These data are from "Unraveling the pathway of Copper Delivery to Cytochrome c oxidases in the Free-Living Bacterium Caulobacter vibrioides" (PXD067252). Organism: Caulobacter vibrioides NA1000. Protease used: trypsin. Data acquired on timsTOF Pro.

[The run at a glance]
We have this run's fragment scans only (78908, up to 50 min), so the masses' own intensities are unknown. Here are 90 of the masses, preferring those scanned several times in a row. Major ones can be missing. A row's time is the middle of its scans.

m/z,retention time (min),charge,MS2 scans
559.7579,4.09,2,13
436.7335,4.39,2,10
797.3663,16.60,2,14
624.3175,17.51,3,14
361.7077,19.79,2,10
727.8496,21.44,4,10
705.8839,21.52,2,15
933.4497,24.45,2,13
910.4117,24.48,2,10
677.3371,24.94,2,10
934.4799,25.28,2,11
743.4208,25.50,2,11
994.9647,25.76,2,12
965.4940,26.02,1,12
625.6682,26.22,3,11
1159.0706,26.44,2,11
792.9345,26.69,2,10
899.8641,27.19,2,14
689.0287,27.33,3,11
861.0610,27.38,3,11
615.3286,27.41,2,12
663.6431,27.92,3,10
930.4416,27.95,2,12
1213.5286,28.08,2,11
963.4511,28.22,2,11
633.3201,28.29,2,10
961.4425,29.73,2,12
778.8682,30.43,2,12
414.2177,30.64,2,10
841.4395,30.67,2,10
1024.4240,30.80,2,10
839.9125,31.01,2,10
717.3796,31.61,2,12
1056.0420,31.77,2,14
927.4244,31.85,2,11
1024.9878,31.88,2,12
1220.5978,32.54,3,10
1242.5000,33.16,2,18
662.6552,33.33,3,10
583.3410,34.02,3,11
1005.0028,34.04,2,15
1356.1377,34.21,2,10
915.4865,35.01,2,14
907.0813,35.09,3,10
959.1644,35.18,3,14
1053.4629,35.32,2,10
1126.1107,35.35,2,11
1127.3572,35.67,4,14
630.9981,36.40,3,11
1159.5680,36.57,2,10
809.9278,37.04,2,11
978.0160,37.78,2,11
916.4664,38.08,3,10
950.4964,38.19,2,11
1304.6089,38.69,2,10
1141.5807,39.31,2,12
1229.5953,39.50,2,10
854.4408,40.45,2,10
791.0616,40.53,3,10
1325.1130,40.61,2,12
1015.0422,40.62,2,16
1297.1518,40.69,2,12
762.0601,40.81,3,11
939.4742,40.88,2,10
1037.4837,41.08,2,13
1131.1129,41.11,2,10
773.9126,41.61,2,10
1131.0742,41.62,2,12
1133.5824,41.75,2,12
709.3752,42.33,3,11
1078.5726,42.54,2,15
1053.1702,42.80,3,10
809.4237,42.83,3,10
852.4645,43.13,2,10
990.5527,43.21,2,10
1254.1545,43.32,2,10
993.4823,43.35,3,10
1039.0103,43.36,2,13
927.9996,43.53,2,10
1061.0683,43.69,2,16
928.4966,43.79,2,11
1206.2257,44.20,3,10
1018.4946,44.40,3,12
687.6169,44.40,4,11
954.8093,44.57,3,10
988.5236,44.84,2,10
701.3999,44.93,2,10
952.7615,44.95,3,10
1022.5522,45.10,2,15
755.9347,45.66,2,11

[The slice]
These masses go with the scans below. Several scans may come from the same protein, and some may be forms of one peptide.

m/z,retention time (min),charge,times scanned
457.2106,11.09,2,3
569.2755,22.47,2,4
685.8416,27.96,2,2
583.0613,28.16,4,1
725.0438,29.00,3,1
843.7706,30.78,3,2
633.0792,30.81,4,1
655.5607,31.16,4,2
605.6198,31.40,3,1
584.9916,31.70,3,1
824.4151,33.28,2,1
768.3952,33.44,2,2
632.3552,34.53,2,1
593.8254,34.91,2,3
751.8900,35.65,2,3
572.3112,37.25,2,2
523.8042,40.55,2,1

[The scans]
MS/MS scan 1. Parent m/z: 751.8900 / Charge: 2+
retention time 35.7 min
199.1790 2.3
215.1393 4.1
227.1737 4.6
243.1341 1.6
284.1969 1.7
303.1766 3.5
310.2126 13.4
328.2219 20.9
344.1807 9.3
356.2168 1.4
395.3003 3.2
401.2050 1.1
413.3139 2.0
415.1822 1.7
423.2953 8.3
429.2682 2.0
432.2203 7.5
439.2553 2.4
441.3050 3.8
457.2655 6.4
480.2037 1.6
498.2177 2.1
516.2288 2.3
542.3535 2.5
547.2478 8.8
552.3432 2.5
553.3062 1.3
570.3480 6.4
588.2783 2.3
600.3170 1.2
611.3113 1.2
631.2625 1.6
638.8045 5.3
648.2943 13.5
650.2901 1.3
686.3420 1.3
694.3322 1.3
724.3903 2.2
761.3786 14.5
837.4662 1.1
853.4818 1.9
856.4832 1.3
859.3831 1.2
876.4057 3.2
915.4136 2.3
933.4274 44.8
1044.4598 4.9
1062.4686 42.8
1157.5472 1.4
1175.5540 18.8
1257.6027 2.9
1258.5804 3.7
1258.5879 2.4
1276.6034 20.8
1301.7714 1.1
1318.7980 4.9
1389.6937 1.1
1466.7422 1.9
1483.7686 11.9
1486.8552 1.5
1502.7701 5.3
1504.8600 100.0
Best match: IITLEGDLTDEQR [0.99]
From: OsmC-related redox protein (CCNA_03093, A0A0H3CDX4)
Fragment annotation: 199.1790: a2; 215.1393: int. IT; 227.1737: b2; 243.1341: int. LE; 303.1766: y2; 310.2126: b3-H2O; 328.2219: b3; 344.1807: int. TLE; 401.2050: int. TLEG; 413.3139: a4; 415.1822: int. LEGD; 423.2953: b4-H2O; 432.2203: y3; 441.3050: b4; 457.2655: int. ITLE; 542.3535: a5; 547.2478: y4; 552.3432: b5-H2O; 570.3480: b5; 588.2783: y10²⁺; 631.2625: y5-NH3; 638.8045: y11²⁺; 648.2943: y5; 686.3420: y12-H2O²⁺; 724.3903: b7-H2O; 761.3786: y6; 837.4662: b8-H2O; 859.3831: y7-NH3; 876.4057: y7; 915.4136: y8-H2O; 933.4274: y8; 1044.4598: y9-H2O; 1062.4686: y9; 1157.5472: y10-H2O; 1175.5540: y10; 1258.5879: y11-H2O; 1276.6034: y11; 1389.6937: y12; 1502.7701: prec

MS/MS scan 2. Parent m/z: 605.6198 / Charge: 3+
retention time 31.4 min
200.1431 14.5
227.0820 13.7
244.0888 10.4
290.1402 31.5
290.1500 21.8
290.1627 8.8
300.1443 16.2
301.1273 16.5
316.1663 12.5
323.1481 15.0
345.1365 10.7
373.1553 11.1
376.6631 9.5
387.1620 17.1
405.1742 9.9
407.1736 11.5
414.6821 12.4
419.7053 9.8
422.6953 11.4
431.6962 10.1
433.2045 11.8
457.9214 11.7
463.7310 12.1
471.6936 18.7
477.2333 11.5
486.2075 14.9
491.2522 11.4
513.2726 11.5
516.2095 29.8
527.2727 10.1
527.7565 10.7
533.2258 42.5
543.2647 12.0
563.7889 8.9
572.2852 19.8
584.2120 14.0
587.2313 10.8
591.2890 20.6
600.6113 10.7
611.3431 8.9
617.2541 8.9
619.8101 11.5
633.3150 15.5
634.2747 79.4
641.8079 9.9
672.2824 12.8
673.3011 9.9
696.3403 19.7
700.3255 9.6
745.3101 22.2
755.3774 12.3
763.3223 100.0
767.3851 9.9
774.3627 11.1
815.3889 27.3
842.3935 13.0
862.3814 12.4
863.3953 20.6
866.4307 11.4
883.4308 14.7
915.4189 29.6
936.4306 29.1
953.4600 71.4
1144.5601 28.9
Best match: WGYGHAPLAVETQDDR [0.99]
From: Uncharacterized protein (CCNA_00243, A0A0H3C442)
Fragment annotation: 290.1500: y2; 301.1273: b5²⁺; 345.1365: int. TQD; 373.1553: y6-H2O²⁺; 387.1620: y3-H2O; 405.1742: y3; 407.1736: b3; 422.6953: y7-H2O²⁺; 431.6962: y7²⁺; 477.2333: b9²⁺; 516.2095: y4-NH3; 533.2258: y4; 572.2852: y10²⁺; 591.2890: b11²⁺; 617.2541: y5-NH3; 634.2747: y5; 641.8079: b12²⁺; 672.2824: b6; 696.3403: y13-NH3²⁺; 745.3101: y6-H2O; 763.3223: y6; 862.3814: y7; 915.4189: y8-H2O; 953.4600: b9

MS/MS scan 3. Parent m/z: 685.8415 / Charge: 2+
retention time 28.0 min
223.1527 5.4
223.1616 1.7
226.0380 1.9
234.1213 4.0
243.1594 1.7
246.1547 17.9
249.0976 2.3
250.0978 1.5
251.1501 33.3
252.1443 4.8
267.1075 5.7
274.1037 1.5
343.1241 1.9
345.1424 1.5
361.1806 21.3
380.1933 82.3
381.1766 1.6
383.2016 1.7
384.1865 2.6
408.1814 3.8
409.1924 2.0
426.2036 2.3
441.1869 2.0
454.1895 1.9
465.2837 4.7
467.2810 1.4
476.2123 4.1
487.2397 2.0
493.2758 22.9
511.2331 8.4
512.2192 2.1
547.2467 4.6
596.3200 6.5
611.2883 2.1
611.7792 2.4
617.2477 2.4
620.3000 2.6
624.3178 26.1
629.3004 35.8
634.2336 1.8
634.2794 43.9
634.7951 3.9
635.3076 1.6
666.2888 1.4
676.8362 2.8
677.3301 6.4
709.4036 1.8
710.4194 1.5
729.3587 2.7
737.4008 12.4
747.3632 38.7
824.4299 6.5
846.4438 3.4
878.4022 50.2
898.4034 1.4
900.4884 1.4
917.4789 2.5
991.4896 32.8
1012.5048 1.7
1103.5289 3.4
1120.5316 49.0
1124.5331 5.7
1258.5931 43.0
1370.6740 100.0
Best match: LHEIMISADDAR [0.99]
From: UDP-N-acetylglucosamine 4,6-dehydratase (CCNA_00233, A0A0H3C4S3)
Fragment annotation: 223.1527: a2; 246.1547: y2; 249.0976: int. HE-H2O; 251.1501: b2; 267.1075: int. HE; 274.1037: int. SAD; 361.1806: y3; 380.1933: b3; 465.2837: a4; 476.2123: y4; 487.2397: y9-H2O²⁺; 493.2758: b4; 511.2331: int. HEIM; 547.2467: y5; 596.3200: a5; 617.2477: y6-NH3; 624.3178: b5; 629.3004: y11²⁺; 634.2794: y6; 676.8362: prec-H2O²⁺; 677.3301: prec-NH3²⁺; 709.4036: a6; 729.3587: y7-H2O; 737.4008: b6; 747.3632: y7; 824.4299: b7; 878.4022: y8; 991.4896: y9; 1120.5316: y10; 1370.6740: prec

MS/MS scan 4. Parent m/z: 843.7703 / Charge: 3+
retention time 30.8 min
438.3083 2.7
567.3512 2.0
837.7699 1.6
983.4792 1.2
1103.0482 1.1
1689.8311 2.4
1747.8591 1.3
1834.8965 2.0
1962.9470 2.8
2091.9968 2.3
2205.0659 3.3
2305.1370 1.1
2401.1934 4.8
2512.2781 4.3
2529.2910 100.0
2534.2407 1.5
Best match: KPVLEGASGSAC[Carbamidomethyl]EGMLSGRPTVVAR [0.90]
From: GT1 family glyscosyl transferase (CCNA_01055, A0A0H3C5D1)
Fragment annotation: 438.3083: b4; 567.3512: b5; 837.7699: prec-H2O³⁺; 1103.0482: y22²⁺; 1747.8591: y17; 1834.8965: y18; 1962.9470: y20; 2091.9968: y21; 2205.0659: y22; 2401.1934: y24; 2529.2910: prec

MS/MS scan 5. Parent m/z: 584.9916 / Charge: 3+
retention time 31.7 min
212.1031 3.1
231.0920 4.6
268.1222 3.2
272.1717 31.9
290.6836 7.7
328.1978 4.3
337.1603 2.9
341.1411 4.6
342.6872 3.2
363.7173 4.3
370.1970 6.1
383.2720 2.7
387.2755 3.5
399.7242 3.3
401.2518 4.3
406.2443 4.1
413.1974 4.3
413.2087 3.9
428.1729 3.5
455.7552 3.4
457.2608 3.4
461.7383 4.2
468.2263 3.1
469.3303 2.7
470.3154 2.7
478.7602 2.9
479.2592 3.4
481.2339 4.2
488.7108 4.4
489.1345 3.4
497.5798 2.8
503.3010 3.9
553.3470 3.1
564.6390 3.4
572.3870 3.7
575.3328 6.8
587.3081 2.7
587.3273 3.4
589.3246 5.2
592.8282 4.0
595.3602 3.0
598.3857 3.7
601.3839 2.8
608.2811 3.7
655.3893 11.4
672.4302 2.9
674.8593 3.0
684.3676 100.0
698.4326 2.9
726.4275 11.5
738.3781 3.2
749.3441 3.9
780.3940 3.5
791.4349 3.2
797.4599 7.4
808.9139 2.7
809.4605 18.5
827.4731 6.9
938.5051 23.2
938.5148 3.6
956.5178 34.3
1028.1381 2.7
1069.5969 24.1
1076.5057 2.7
Best match: RLLSQGATELPVTDPR [0.99]
From: UDP-N-acetylglucosamine 4,6-dehydratase (CCNA_00233, A0A0H3C4S3)
Fragment annotation: 272.1717: y2; 290.6836: b5-H2O²⁺; 328.1978: b6²⁺; 342.6872: y6²⁺; 363.7173: b7²⁺; 383.2720: b3; 470.3154: b4; 478.7602: b9²⁺; 479.2592: b9²⁺+i; 587.3081: y5; 655.3893: b6; 684.3676: y6; 698.4326: a7; 726.4275: b7; 797.4599: y7; 809.4605: b8-H2O; 827.4731: b8; 938.5051: b9-H2O; 956.5178: b9; 1069.5969: b10

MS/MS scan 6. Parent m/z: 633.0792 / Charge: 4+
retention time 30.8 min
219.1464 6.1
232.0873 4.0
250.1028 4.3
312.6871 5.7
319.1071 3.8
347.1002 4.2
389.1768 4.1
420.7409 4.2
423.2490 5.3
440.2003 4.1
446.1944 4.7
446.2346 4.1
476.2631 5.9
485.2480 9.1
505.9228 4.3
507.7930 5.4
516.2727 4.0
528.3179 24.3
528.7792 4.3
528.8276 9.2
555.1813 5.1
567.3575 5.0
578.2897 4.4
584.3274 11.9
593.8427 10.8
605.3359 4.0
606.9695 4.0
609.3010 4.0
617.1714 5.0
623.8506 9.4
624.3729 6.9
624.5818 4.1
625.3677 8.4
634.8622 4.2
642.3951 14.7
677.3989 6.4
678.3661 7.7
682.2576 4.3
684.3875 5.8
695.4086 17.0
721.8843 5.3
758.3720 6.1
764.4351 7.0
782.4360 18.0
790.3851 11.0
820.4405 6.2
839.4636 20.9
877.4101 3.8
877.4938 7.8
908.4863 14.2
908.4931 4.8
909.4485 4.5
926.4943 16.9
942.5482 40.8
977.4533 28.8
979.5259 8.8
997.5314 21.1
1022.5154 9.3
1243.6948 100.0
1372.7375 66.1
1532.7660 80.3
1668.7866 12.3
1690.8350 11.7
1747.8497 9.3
Best match: KPVLEGASGSAC[Carbamidomethyl]EGMLSGRPTVVAR [0.99]
From: GT1 family glyscosyl transferase (CCNA_01055, A0A0H3C5D1)
Fragment annotation: 312.6871: b6²⁺; 319.1071: int. SAC[Carbamidomethyl]; 347.1002: int. C[Carbamidomethyl]EG; 528.3179: y10²⁺; 593.8427: y11²⁺; 624.3729: b6; 625.3677: y6-NH3; 642.3951: y6; 677.3989: b7-H2O; 678.3661: y13-NH3²⁺; 695.4086: b7; 758.3720: y14-NH3²⁺; 764.4351: b8-H2O; 782.4360: b8; 839.4636: b9; 908.4863: b10-H2O; 926.4943: b10; 942.5482: y9; 979.5259: b11-H2O; 997.5314: b11; 1243.6948: y12; 1372.7375: y13; 1532.7660: y14; 1690.8350: y16; 1747.8497: y17

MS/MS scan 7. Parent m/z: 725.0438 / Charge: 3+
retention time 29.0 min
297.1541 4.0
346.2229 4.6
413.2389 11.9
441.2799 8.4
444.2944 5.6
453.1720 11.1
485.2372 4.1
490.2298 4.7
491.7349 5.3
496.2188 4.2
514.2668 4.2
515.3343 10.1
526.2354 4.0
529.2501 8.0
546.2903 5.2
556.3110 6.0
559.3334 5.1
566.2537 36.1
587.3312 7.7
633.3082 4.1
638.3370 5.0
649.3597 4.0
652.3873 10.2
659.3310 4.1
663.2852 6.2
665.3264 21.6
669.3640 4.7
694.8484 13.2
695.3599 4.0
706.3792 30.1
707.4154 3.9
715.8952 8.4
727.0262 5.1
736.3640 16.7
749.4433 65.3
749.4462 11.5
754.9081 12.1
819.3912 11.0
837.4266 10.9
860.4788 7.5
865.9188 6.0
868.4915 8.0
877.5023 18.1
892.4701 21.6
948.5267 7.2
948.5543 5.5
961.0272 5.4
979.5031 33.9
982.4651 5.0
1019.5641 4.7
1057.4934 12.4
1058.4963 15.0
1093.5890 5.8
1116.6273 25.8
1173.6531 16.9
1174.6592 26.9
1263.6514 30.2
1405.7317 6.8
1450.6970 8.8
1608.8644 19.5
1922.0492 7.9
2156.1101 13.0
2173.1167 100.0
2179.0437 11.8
Best match: HDAEIVATYGPAAQPHAVAVR [0.99]
From: GT1 family glyscosyl transferase (CCNA_01055, A0A0H3C5D1)
Fragment annotation: 297.1541: int. AQP; 413.2389: int. AEIV; 444.2944: y4; 453.1720: b4; 491.7349: b9-H2O²⁺; 515.3343: y5; 529.2501: b10²⁺; 566.2537: b5; 587.3312: y12²⁺; 652.3873: y6; 665.3264: b6; 736.3640: b7; 749.4433: y7; 754.9081: y15²⁺; 819.3912: b8-H2O; 837.4266: b8; 860.4788: y8-NH3; 877.5023: y8; 948.5267: y9; 961.0272: y19²⁺; 982.4651: b9-H2O; 1019.5641: y10; 1057.4934: b10; 1058.4963: b10+i; 1116.6273: y11; 1173.6531: y12; 2173.1167: prec
Probable co-eluting peptide: AIGGGLSSVGGGSSTIK (2+), giving 556.3110: b7; 706.3792: y8; 892.4701: y10; 979.5031: y11; 1263.6514: y15

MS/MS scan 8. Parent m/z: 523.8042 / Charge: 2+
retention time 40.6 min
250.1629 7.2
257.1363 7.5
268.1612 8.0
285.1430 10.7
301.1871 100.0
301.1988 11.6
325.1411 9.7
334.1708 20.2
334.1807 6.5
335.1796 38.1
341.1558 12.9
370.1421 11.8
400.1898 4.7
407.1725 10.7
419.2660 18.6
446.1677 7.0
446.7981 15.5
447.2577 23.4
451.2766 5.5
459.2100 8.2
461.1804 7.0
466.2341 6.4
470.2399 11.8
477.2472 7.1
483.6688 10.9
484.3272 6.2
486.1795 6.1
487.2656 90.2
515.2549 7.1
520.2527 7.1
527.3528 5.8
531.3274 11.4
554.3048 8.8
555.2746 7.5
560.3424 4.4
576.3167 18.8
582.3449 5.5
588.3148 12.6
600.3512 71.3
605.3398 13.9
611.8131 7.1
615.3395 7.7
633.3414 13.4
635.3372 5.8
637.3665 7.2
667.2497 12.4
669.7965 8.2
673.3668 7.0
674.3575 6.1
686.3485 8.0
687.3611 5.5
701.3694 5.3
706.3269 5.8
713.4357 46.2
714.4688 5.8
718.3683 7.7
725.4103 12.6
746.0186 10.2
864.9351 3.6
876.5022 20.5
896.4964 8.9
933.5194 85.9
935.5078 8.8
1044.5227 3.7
Best match: IGYLIWPGK [0.99]
From: Uncharacterized protein (CCNA_00243, A0A0H3C442)
Fragment annotation: 301.1871: y3; 334.1807: b3; 419.2660: a4; 447.2577: b4; 470.2399: y4-NH3; 487.2656: y4; 560.3424: b5; 576.3167: int. YLIW; 600.3512: y5; 713.4357: y6; 876.5022: y7; 933.5194: y8

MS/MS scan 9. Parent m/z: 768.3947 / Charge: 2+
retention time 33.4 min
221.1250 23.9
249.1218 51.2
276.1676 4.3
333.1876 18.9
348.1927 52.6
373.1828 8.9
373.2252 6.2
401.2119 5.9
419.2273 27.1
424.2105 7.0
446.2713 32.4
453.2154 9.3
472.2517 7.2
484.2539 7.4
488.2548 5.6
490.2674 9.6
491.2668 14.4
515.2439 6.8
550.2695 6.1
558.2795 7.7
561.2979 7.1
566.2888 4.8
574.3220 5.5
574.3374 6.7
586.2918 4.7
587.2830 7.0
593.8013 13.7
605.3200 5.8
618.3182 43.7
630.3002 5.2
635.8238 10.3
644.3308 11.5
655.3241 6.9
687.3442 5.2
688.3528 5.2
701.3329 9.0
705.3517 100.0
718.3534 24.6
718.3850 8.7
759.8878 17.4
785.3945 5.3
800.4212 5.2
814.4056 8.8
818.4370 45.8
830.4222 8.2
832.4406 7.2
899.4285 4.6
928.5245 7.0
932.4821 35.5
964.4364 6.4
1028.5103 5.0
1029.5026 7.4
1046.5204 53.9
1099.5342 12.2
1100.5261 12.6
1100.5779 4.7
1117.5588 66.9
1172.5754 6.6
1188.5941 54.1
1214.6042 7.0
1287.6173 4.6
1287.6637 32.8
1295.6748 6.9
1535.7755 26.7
Best match: TFVAANNLSGDIGTR [0.99]
From: UDP-N-acetylglucosamine 4,6-dehydratase (CCNA_00233, A0A0H3C4S3)
Fragment annotation: 221.1250: a2; 249.1218: b2; 276.1676: y2; 333.1876: y3; 348.1927: b3; 401.2119: b4-H2O; 419.2273: b4; 446.2713: y4; 472.2517: b5-H2O; 490.2674: b5; 515.2439: y10-NH3²⁺; 550.2695: y11-H2O²⁺; 561.2979: y5; 586.2918: b6-H2O; 587.2830: b6-NH3; 618.3182: y6; 635.8238: y13-NH3²⁺; 644.3308: y13²⁺; 687.3442: y7-H2O; 701.3329: b7-NH3; 705.3517: y7; 718.3534: b7; 759.8878: prec-NH3²⁺; 800.4212: y8-H2O; 814.4056: b8-NH3; 818.4370: y8; 932.4821: y9; 1028.5103: y10-H2O; 1029.5026: y10-NH3; 1046.5204: y10; 1099.5342: y11-H2O; 1100.5261: y11-NH3; 1117.5588: y11; 1188.5941: y12; 1287.6637: y13; 1535.7755: prec

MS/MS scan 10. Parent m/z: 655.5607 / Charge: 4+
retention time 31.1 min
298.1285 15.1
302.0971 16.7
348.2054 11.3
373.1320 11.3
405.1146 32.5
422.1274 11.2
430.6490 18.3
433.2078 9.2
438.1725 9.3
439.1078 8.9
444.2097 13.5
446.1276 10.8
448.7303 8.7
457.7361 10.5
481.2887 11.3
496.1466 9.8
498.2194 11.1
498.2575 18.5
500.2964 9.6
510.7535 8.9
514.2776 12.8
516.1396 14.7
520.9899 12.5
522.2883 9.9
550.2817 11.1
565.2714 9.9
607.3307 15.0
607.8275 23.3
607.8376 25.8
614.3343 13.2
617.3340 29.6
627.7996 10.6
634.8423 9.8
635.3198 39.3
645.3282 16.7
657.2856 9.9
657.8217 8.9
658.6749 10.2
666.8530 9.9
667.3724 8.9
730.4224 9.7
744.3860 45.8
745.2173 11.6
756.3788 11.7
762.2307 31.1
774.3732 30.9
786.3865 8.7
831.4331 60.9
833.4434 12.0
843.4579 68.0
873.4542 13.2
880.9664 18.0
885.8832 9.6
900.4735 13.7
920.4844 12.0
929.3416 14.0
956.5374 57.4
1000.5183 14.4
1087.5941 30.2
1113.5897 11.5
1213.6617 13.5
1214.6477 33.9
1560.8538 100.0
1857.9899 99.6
Best match: C[Carbamidomethyl]EDQNDPAEPLHPTALPVHHWR [0.90]
From: GT1 family glyscosyl transferase (CCNA_01055, A0A0H3C5D1)
Fragment annotation: 348.2054: int. PLH; 405.1146: b3; 498.2575: y3; 516.1396: b4-NH3; 607.3307: y10²⁺; 635.3198: y4; 666.8530: y11-H2O²⁺; 745.2173: b6-NH3; 762.2307: b6; 831.4331: y6; 880.9664: y15²⁺; 885.8832: b16-H2O²⁺; 920.4844: y16-H2O²⁺; 1213.6617: y10; 1560.8538: y13; 1857.9899: y16

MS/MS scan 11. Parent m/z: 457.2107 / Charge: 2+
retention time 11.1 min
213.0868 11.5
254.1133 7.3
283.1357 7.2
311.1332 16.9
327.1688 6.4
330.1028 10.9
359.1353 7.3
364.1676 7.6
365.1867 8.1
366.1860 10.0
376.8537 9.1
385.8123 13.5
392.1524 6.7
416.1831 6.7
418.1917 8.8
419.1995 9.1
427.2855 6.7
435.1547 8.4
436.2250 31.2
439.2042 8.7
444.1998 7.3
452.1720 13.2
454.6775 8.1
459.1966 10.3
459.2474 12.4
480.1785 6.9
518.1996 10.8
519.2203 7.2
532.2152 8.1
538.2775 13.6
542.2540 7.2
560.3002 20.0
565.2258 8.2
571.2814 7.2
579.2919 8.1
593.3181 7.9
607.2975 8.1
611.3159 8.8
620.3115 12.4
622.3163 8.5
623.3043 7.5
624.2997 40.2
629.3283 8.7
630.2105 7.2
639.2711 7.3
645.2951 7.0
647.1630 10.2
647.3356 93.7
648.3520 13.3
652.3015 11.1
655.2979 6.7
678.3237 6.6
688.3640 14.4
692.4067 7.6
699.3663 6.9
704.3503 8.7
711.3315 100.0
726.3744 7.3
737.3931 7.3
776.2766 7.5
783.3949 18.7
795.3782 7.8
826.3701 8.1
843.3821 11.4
Best match: AMSSTAAM[Oxidation]K [0.99]
From: UDP-N-acetylglucosamine 4,6-dehydratase (CCNA_00233, A0A0H3C4S3)
Fragment annotation: 359.1353: b4-H2O; 365.1867: y3; 419.1995: y4-NH3; 436.2250: y4; 560.3002: y6-CH4SO; 624.2997: y6; 647.3356: y7-CH4SO; 711.3315: y7

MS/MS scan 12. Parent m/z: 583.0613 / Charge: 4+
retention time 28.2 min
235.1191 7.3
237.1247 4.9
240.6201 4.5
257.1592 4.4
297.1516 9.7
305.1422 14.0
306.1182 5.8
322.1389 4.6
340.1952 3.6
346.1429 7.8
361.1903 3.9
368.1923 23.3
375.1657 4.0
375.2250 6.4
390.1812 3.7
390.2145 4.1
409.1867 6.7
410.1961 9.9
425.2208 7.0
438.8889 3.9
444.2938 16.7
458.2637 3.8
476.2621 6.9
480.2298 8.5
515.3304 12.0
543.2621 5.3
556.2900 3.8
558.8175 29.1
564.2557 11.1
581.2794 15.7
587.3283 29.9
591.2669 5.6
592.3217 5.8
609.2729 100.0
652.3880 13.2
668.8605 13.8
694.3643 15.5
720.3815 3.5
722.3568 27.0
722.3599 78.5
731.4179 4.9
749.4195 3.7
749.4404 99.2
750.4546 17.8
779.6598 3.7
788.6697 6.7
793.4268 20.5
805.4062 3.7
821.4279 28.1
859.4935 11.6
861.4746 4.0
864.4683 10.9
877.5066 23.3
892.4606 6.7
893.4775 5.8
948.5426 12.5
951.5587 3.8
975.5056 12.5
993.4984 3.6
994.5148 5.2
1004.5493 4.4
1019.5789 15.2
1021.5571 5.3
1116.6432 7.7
Against scan 7, this peptide measures about 156.11 Da heavier. The peaks in common include that scan's y5, y6, y7, y8, y9, y10, y11 and y12²⁺. Moved by the same mass: that scan's b4 to 609.2729 (b5 here), b5 to 722.3568 (b6 here), b6 to 821.4279 (b7 here), b7 to 892.4606 (b8 here).
Best match: RHDAEIVATYGPAAQPHAVAVR [0.99]
From: GT1 family glyscosyl transferase (CCNA_01055, A0A0H3C5D1)
Fragment annotation: 235.1191: int. PH; 240.6201: b4²⁺; 257.1592: y2-NH3; 305.1422: b5²⁺; 322.1389: int. TYG; 368.1923: int. PAAQ; 375.2250: y7²⁺; 444.2938: y4; 476.2621: int. PHAVA; 480.2298: b4; 515.3304: y5; 558.8175: y11²⁺; 581.2794: a5; 587.3283: y12²⁺; 591.2669: b5-H2O; 609.2729: b5; 652.3880: y6; 668.8605: y13²⁺; 694.3643: a6; 722.3568: b6; 749.4404: y7; 793.4268: a7; 821.4279: b7; 864.4683: a8; 877.5066: y8; 892.4606: b8; 948.5426: y9; 975.5056: b9-H2O; 993.4984: b9; 1019.5789: y10; 1116.6432: y11

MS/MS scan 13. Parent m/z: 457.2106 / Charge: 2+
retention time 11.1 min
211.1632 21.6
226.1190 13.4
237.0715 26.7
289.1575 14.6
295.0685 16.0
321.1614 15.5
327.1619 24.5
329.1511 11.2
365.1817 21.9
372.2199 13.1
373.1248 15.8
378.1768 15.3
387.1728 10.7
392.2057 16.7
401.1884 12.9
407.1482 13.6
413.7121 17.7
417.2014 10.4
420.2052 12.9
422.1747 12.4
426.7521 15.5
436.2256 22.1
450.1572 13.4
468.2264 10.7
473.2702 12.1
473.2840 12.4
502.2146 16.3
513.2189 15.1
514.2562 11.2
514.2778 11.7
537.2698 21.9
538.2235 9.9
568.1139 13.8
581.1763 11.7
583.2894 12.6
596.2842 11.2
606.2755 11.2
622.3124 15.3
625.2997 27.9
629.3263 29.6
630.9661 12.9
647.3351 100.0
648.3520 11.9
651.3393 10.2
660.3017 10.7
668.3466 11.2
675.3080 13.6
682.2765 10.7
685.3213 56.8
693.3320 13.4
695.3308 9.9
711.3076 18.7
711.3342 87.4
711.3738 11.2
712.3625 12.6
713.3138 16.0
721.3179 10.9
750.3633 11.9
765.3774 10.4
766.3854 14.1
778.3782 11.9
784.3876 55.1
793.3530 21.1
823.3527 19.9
The same precursor as scan 11 and at about the same time. Recurring here: that scan's y3, y4 and y7.
Best match: AMSSTAAM[Oxidation]K [0.90]
From: UDP-N-acetylglucosamine 4,6-dehydratase (CCNA_00233, A0A0H3C4S3)
Fragment annotation: 365.1817: y3; 436.2256: y4; 473.2702: y5-CH4SO; 537.2698: y5; 647.3351: y7-CH4SO; 693.3320: y7-H2O; 711.3342: y7; 778.3782: y8-CH4SO

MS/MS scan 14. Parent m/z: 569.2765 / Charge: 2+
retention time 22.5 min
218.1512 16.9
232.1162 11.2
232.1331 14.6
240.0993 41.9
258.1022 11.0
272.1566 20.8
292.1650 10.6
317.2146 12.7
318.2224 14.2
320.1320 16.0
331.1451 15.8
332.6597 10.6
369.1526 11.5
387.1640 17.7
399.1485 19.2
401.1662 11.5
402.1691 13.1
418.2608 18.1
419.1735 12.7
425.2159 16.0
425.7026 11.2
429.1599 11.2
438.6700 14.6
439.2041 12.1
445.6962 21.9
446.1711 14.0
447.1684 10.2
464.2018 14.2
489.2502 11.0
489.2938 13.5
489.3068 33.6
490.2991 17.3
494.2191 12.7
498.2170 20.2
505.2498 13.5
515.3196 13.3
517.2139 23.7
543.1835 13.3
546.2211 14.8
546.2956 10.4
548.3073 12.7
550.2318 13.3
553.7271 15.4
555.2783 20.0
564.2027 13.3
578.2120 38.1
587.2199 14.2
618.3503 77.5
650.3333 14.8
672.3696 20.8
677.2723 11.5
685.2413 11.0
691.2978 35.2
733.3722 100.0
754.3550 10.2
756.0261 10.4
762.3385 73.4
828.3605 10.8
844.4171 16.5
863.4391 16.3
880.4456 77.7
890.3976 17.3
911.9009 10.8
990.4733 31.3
Best match: EQFDEATVAK [0.99]
From: UDP-N-acetylglucosamine 4,6-dehydratase (CCNA_00233, A0A0H3C4S3)
Fragment annotation: 218.1512: y2; 240.0993: b2-H2O; 317.2146: y3; 387.1640: b3-H2O; 489.3068: y5; 618.3503: y6; 733.3722: y7; 880.4456: y8

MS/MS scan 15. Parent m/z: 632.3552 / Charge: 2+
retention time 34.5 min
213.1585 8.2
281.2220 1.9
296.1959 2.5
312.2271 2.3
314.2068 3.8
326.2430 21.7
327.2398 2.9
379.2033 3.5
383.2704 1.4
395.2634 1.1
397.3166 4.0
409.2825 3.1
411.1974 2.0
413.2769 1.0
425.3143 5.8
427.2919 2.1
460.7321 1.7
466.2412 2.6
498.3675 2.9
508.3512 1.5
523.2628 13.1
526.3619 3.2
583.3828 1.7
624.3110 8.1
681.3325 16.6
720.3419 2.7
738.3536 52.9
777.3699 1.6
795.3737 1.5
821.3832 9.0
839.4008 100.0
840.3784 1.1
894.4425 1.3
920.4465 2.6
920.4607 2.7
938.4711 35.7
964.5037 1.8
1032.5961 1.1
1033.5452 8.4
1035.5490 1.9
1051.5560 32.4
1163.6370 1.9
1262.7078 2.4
Best match: VILVTGGTGSFGR [0.99]
From: UDP-N-acetylglucosamine 4,6-dehydratase (CCNA_00233, A0A0H3C4S3)
Fragment annotation: 213.1585: b2; 296.1959: int. LVT-H2O; 314.2068: int. LVT; 326.2430: b3; 397.3166: a4; 411.1974: y9-H2O²⁺; 425.3143: b4; 427.2919: int. ILVT; 460.7321: y10-H2O²⁺; 466.2412: y4; 498.3675: a5; 508.3512: b5-H2O; 523.2628: y5; 526.3619: b5; 583.3828: b6; 624.3110: y6; 681.3325: y7; 720.3419: y8-H2O; 738.3536: y8; 821.3832: y9-H2O; 839.4008: y9; 920.4607: y10-H2O; 938.4711: y10; 1033.5452: y11-H2O; 1051.5560: y11

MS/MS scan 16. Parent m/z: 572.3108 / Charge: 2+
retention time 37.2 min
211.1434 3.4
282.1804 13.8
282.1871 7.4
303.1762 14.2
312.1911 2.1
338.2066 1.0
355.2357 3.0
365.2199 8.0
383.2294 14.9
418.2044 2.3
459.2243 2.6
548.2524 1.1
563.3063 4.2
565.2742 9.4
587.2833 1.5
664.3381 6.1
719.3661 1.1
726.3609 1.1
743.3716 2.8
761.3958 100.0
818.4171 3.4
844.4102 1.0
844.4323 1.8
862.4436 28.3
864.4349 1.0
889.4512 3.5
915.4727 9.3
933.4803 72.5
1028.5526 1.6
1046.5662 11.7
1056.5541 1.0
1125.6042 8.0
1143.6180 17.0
Best match: LPPTEFGVQR [0.60]; other [0.40]
From: Beta-galactosidase (CCNA_02891, A0A0H3CBS5), if the peptide is right
Fragment annotation: 211.1434: b2; 303.1762: y2; 563.3063: prec-H2O²⁺; 818.4171: y7-H2O; 915.4727: y8-H2O; 933.4803: y8; 1143.6180: prec

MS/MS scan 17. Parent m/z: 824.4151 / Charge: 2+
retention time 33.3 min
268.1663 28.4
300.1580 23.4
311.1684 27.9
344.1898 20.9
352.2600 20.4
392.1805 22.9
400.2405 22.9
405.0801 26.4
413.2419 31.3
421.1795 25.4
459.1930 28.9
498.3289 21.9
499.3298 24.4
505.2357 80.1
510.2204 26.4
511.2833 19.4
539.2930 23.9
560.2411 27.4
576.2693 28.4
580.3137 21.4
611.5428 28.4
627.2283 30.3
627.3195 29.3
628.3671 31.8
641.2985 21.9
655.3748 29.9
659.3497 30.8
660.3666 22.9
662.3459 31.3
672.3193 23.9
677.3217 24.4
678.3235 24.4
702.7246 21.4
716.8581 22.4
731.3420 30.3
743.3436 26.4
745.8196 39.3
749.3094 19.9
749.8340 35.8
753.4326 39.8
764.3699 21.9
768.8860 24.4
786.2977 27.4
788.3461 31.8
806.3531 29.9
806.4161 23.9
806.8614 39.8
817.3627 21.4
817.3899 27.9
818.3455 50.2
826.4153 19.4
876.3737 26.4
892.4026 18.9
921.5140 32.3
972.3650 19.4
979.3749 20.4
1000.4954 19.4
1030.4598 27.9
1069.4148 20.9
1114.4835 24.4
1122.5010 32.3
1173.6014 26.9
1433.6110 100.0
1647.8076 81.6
Best match: LGLELTEQSTASEGGR [0.90]
From: Type II secretion pathway protein L (CCNA_00180, A0A0H3C657)
Fragment annotation: 413.2419: b4; 505.2357: y5; 576.2693: y6; 677.3217: y7; 892.4026: y9; 1122.5010: y11; 1647.8076: prec

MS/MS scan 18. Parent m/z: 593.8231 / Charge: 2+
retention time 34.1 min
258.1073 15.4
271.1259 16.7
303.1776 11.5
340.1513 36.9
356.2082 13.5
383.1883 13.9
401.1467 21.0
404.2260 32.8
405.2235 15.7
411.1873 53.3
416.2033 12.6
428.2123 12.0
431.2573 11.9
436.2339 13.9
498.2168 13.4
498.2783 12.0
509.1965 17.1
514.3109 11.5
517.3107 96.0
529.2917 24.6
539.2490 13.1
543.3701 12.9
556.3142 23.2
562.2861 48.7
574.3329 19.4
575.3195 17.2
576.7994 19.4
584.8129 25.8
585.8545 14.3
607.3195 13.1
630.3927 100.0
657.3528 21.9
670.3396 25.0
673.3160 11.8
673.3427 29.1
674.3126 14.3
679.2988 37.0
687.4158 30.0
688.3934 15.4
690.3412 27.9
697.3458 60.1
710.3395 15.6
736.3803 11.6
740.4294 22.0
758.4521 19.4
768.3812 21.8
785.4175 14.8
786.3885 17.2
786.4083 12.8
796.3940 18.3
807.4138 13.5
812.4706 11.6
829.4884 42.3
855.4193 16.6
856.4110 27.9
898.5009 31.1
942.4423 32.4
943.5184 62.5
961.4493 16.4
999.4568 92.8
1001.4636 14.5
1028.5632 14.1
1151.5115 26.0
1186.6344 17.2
Best match: ELDAQLITGAR [0.99]
From: Type II secretion pathway protein L (CCNA_00180, A0A0H3C657)
Fragment annotation: 303.1776: y3; 340.1513: b3-H2O; 404.2260: y4; 411.1873: b4-H2O; 428.2123: int. LDAQ; 517.3107: y5; 539.2490: b5-H2O; 630.3927: y6; 670.3396: b6; 758.4521: y7; 812.4706: y8-NH3; 829.4884: y8
Probable co-eluting peptide: WGSSAFNNFR (2+), giving 436.2339: y3; 697.3458: y5; 768.3812: y6; 942.4423: y8

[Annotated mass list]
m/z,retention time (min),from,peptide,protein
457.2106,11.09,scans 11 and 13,AMSSTAAM[Oxidation]K,"UDP-N-acetylglucosamine 4,6-dehydratase (A0A0H3C4S3)"
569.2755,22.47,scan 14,EQFDEATVAK,"UDP-N-acetylglucosamine 4,6-dehydratase (A0A0H3C4S3)"
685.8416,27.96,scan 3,LHEIMISADDAR,"UDP-N-acetylglucosamine 4,6-dehydratase (A0A0H3C4S3)"
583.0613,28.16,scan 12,RHDAEIVATYGPAAQPHAVAVR,GT1 family glyscosyl transferase (A0A0H3C5D1)
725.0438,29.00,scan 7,HDAEIVATYGPAAQPHAVAVR,GT1 family glyscosyl transferase (A0A0H3C5D1)
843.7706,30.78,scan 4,KPVLEGASGSAC[Carbamidomethyl]EGMLSGRPTVVAR,GT1 family glyscosyl transferase (A0A0H3C5D1)
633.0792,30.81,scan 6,KPVLEGASGSAC[Carbamidomethyl]EGMLSGRPTVVAR,GT1 family glyscosyl transferase (A0A0H3C5D1)
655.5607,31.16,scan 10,C[Carbamidomethyl]EDQNDPAEPLHPTALPVHHWR,GT1 family glyscosyl transferase (A0A0H3C5D1)
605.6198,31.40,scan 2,WGYGHAPLAVETQDDR,Uncharacterized protein (A0A0H3C442)
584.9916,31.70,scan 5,RLLSQGATELPVTDPR,"UDP-N-acetylglucosamine 4,6-dehydratase (A0A0H3C4S3)"
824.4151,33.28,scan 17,LGLELTEQSTASEGGR,Type II secretion pathway protein L (A0A0H3C657)
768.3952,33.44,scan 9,TFVAANNLSGDIGTR,"UDP-N-acetylglucosamine 4,6-dehydratase (A0A0H3C4S3)"
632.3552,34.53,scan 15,VILVTGGTGSFGR,"UDP-N-acetylglucosamine 4,6-dehydratase (A0A0H3C4S3)"
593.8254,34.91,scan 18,ELDAQLITGAR,Type II secretion pathway protein L (A0A0H3C657)
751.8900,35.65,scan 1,IITLEGDLTDEQR,OsmC-related redox protein (A0A0H3CDX4)
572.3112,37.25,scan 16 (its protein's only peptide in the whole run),LPPTEFGVQR (uncertain),"Beta-galactosidase (A0A0H3CBS5), if the peptide is right (rests on one peptide)"
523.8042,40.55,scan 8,IGYLIWPGK,Uncharacterized protein (A0A0H3C442)

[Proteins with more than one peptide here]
- Scans 2 and 8: 2 peptides of Uncharacterized protein (CCNA_00243, A0A0H3C442). These scans cover residues 76-91 and 122-130 of its 132 residues.
- Scans 3, 5, 9, 11, 13, 14 and 15: 6 peptides of UDP-N-acetylglucosamine 4,6-dehydratase (CCNA_00233, A0A0H3C4S3). These scans cover residues 15-27, 61-70, 161-175, 197-212, 255-263 and 273-284 of its 345 residues.
- Scans 4, 6, 7, 10 and 12: 4 peptides of GT1 family glyscosyl transferase (CCNA_01055, A0A0H3C5D1). These scans cover residues 38-59, 122-143 and 296-320 of its 434 residues.
- Scans 17 and 18: 2 peptides of Type II secretion pathway protein L (CCNA_00180, A0A0H3C657). These scans cover residues 188-198 and 342-357 of its 368 residues.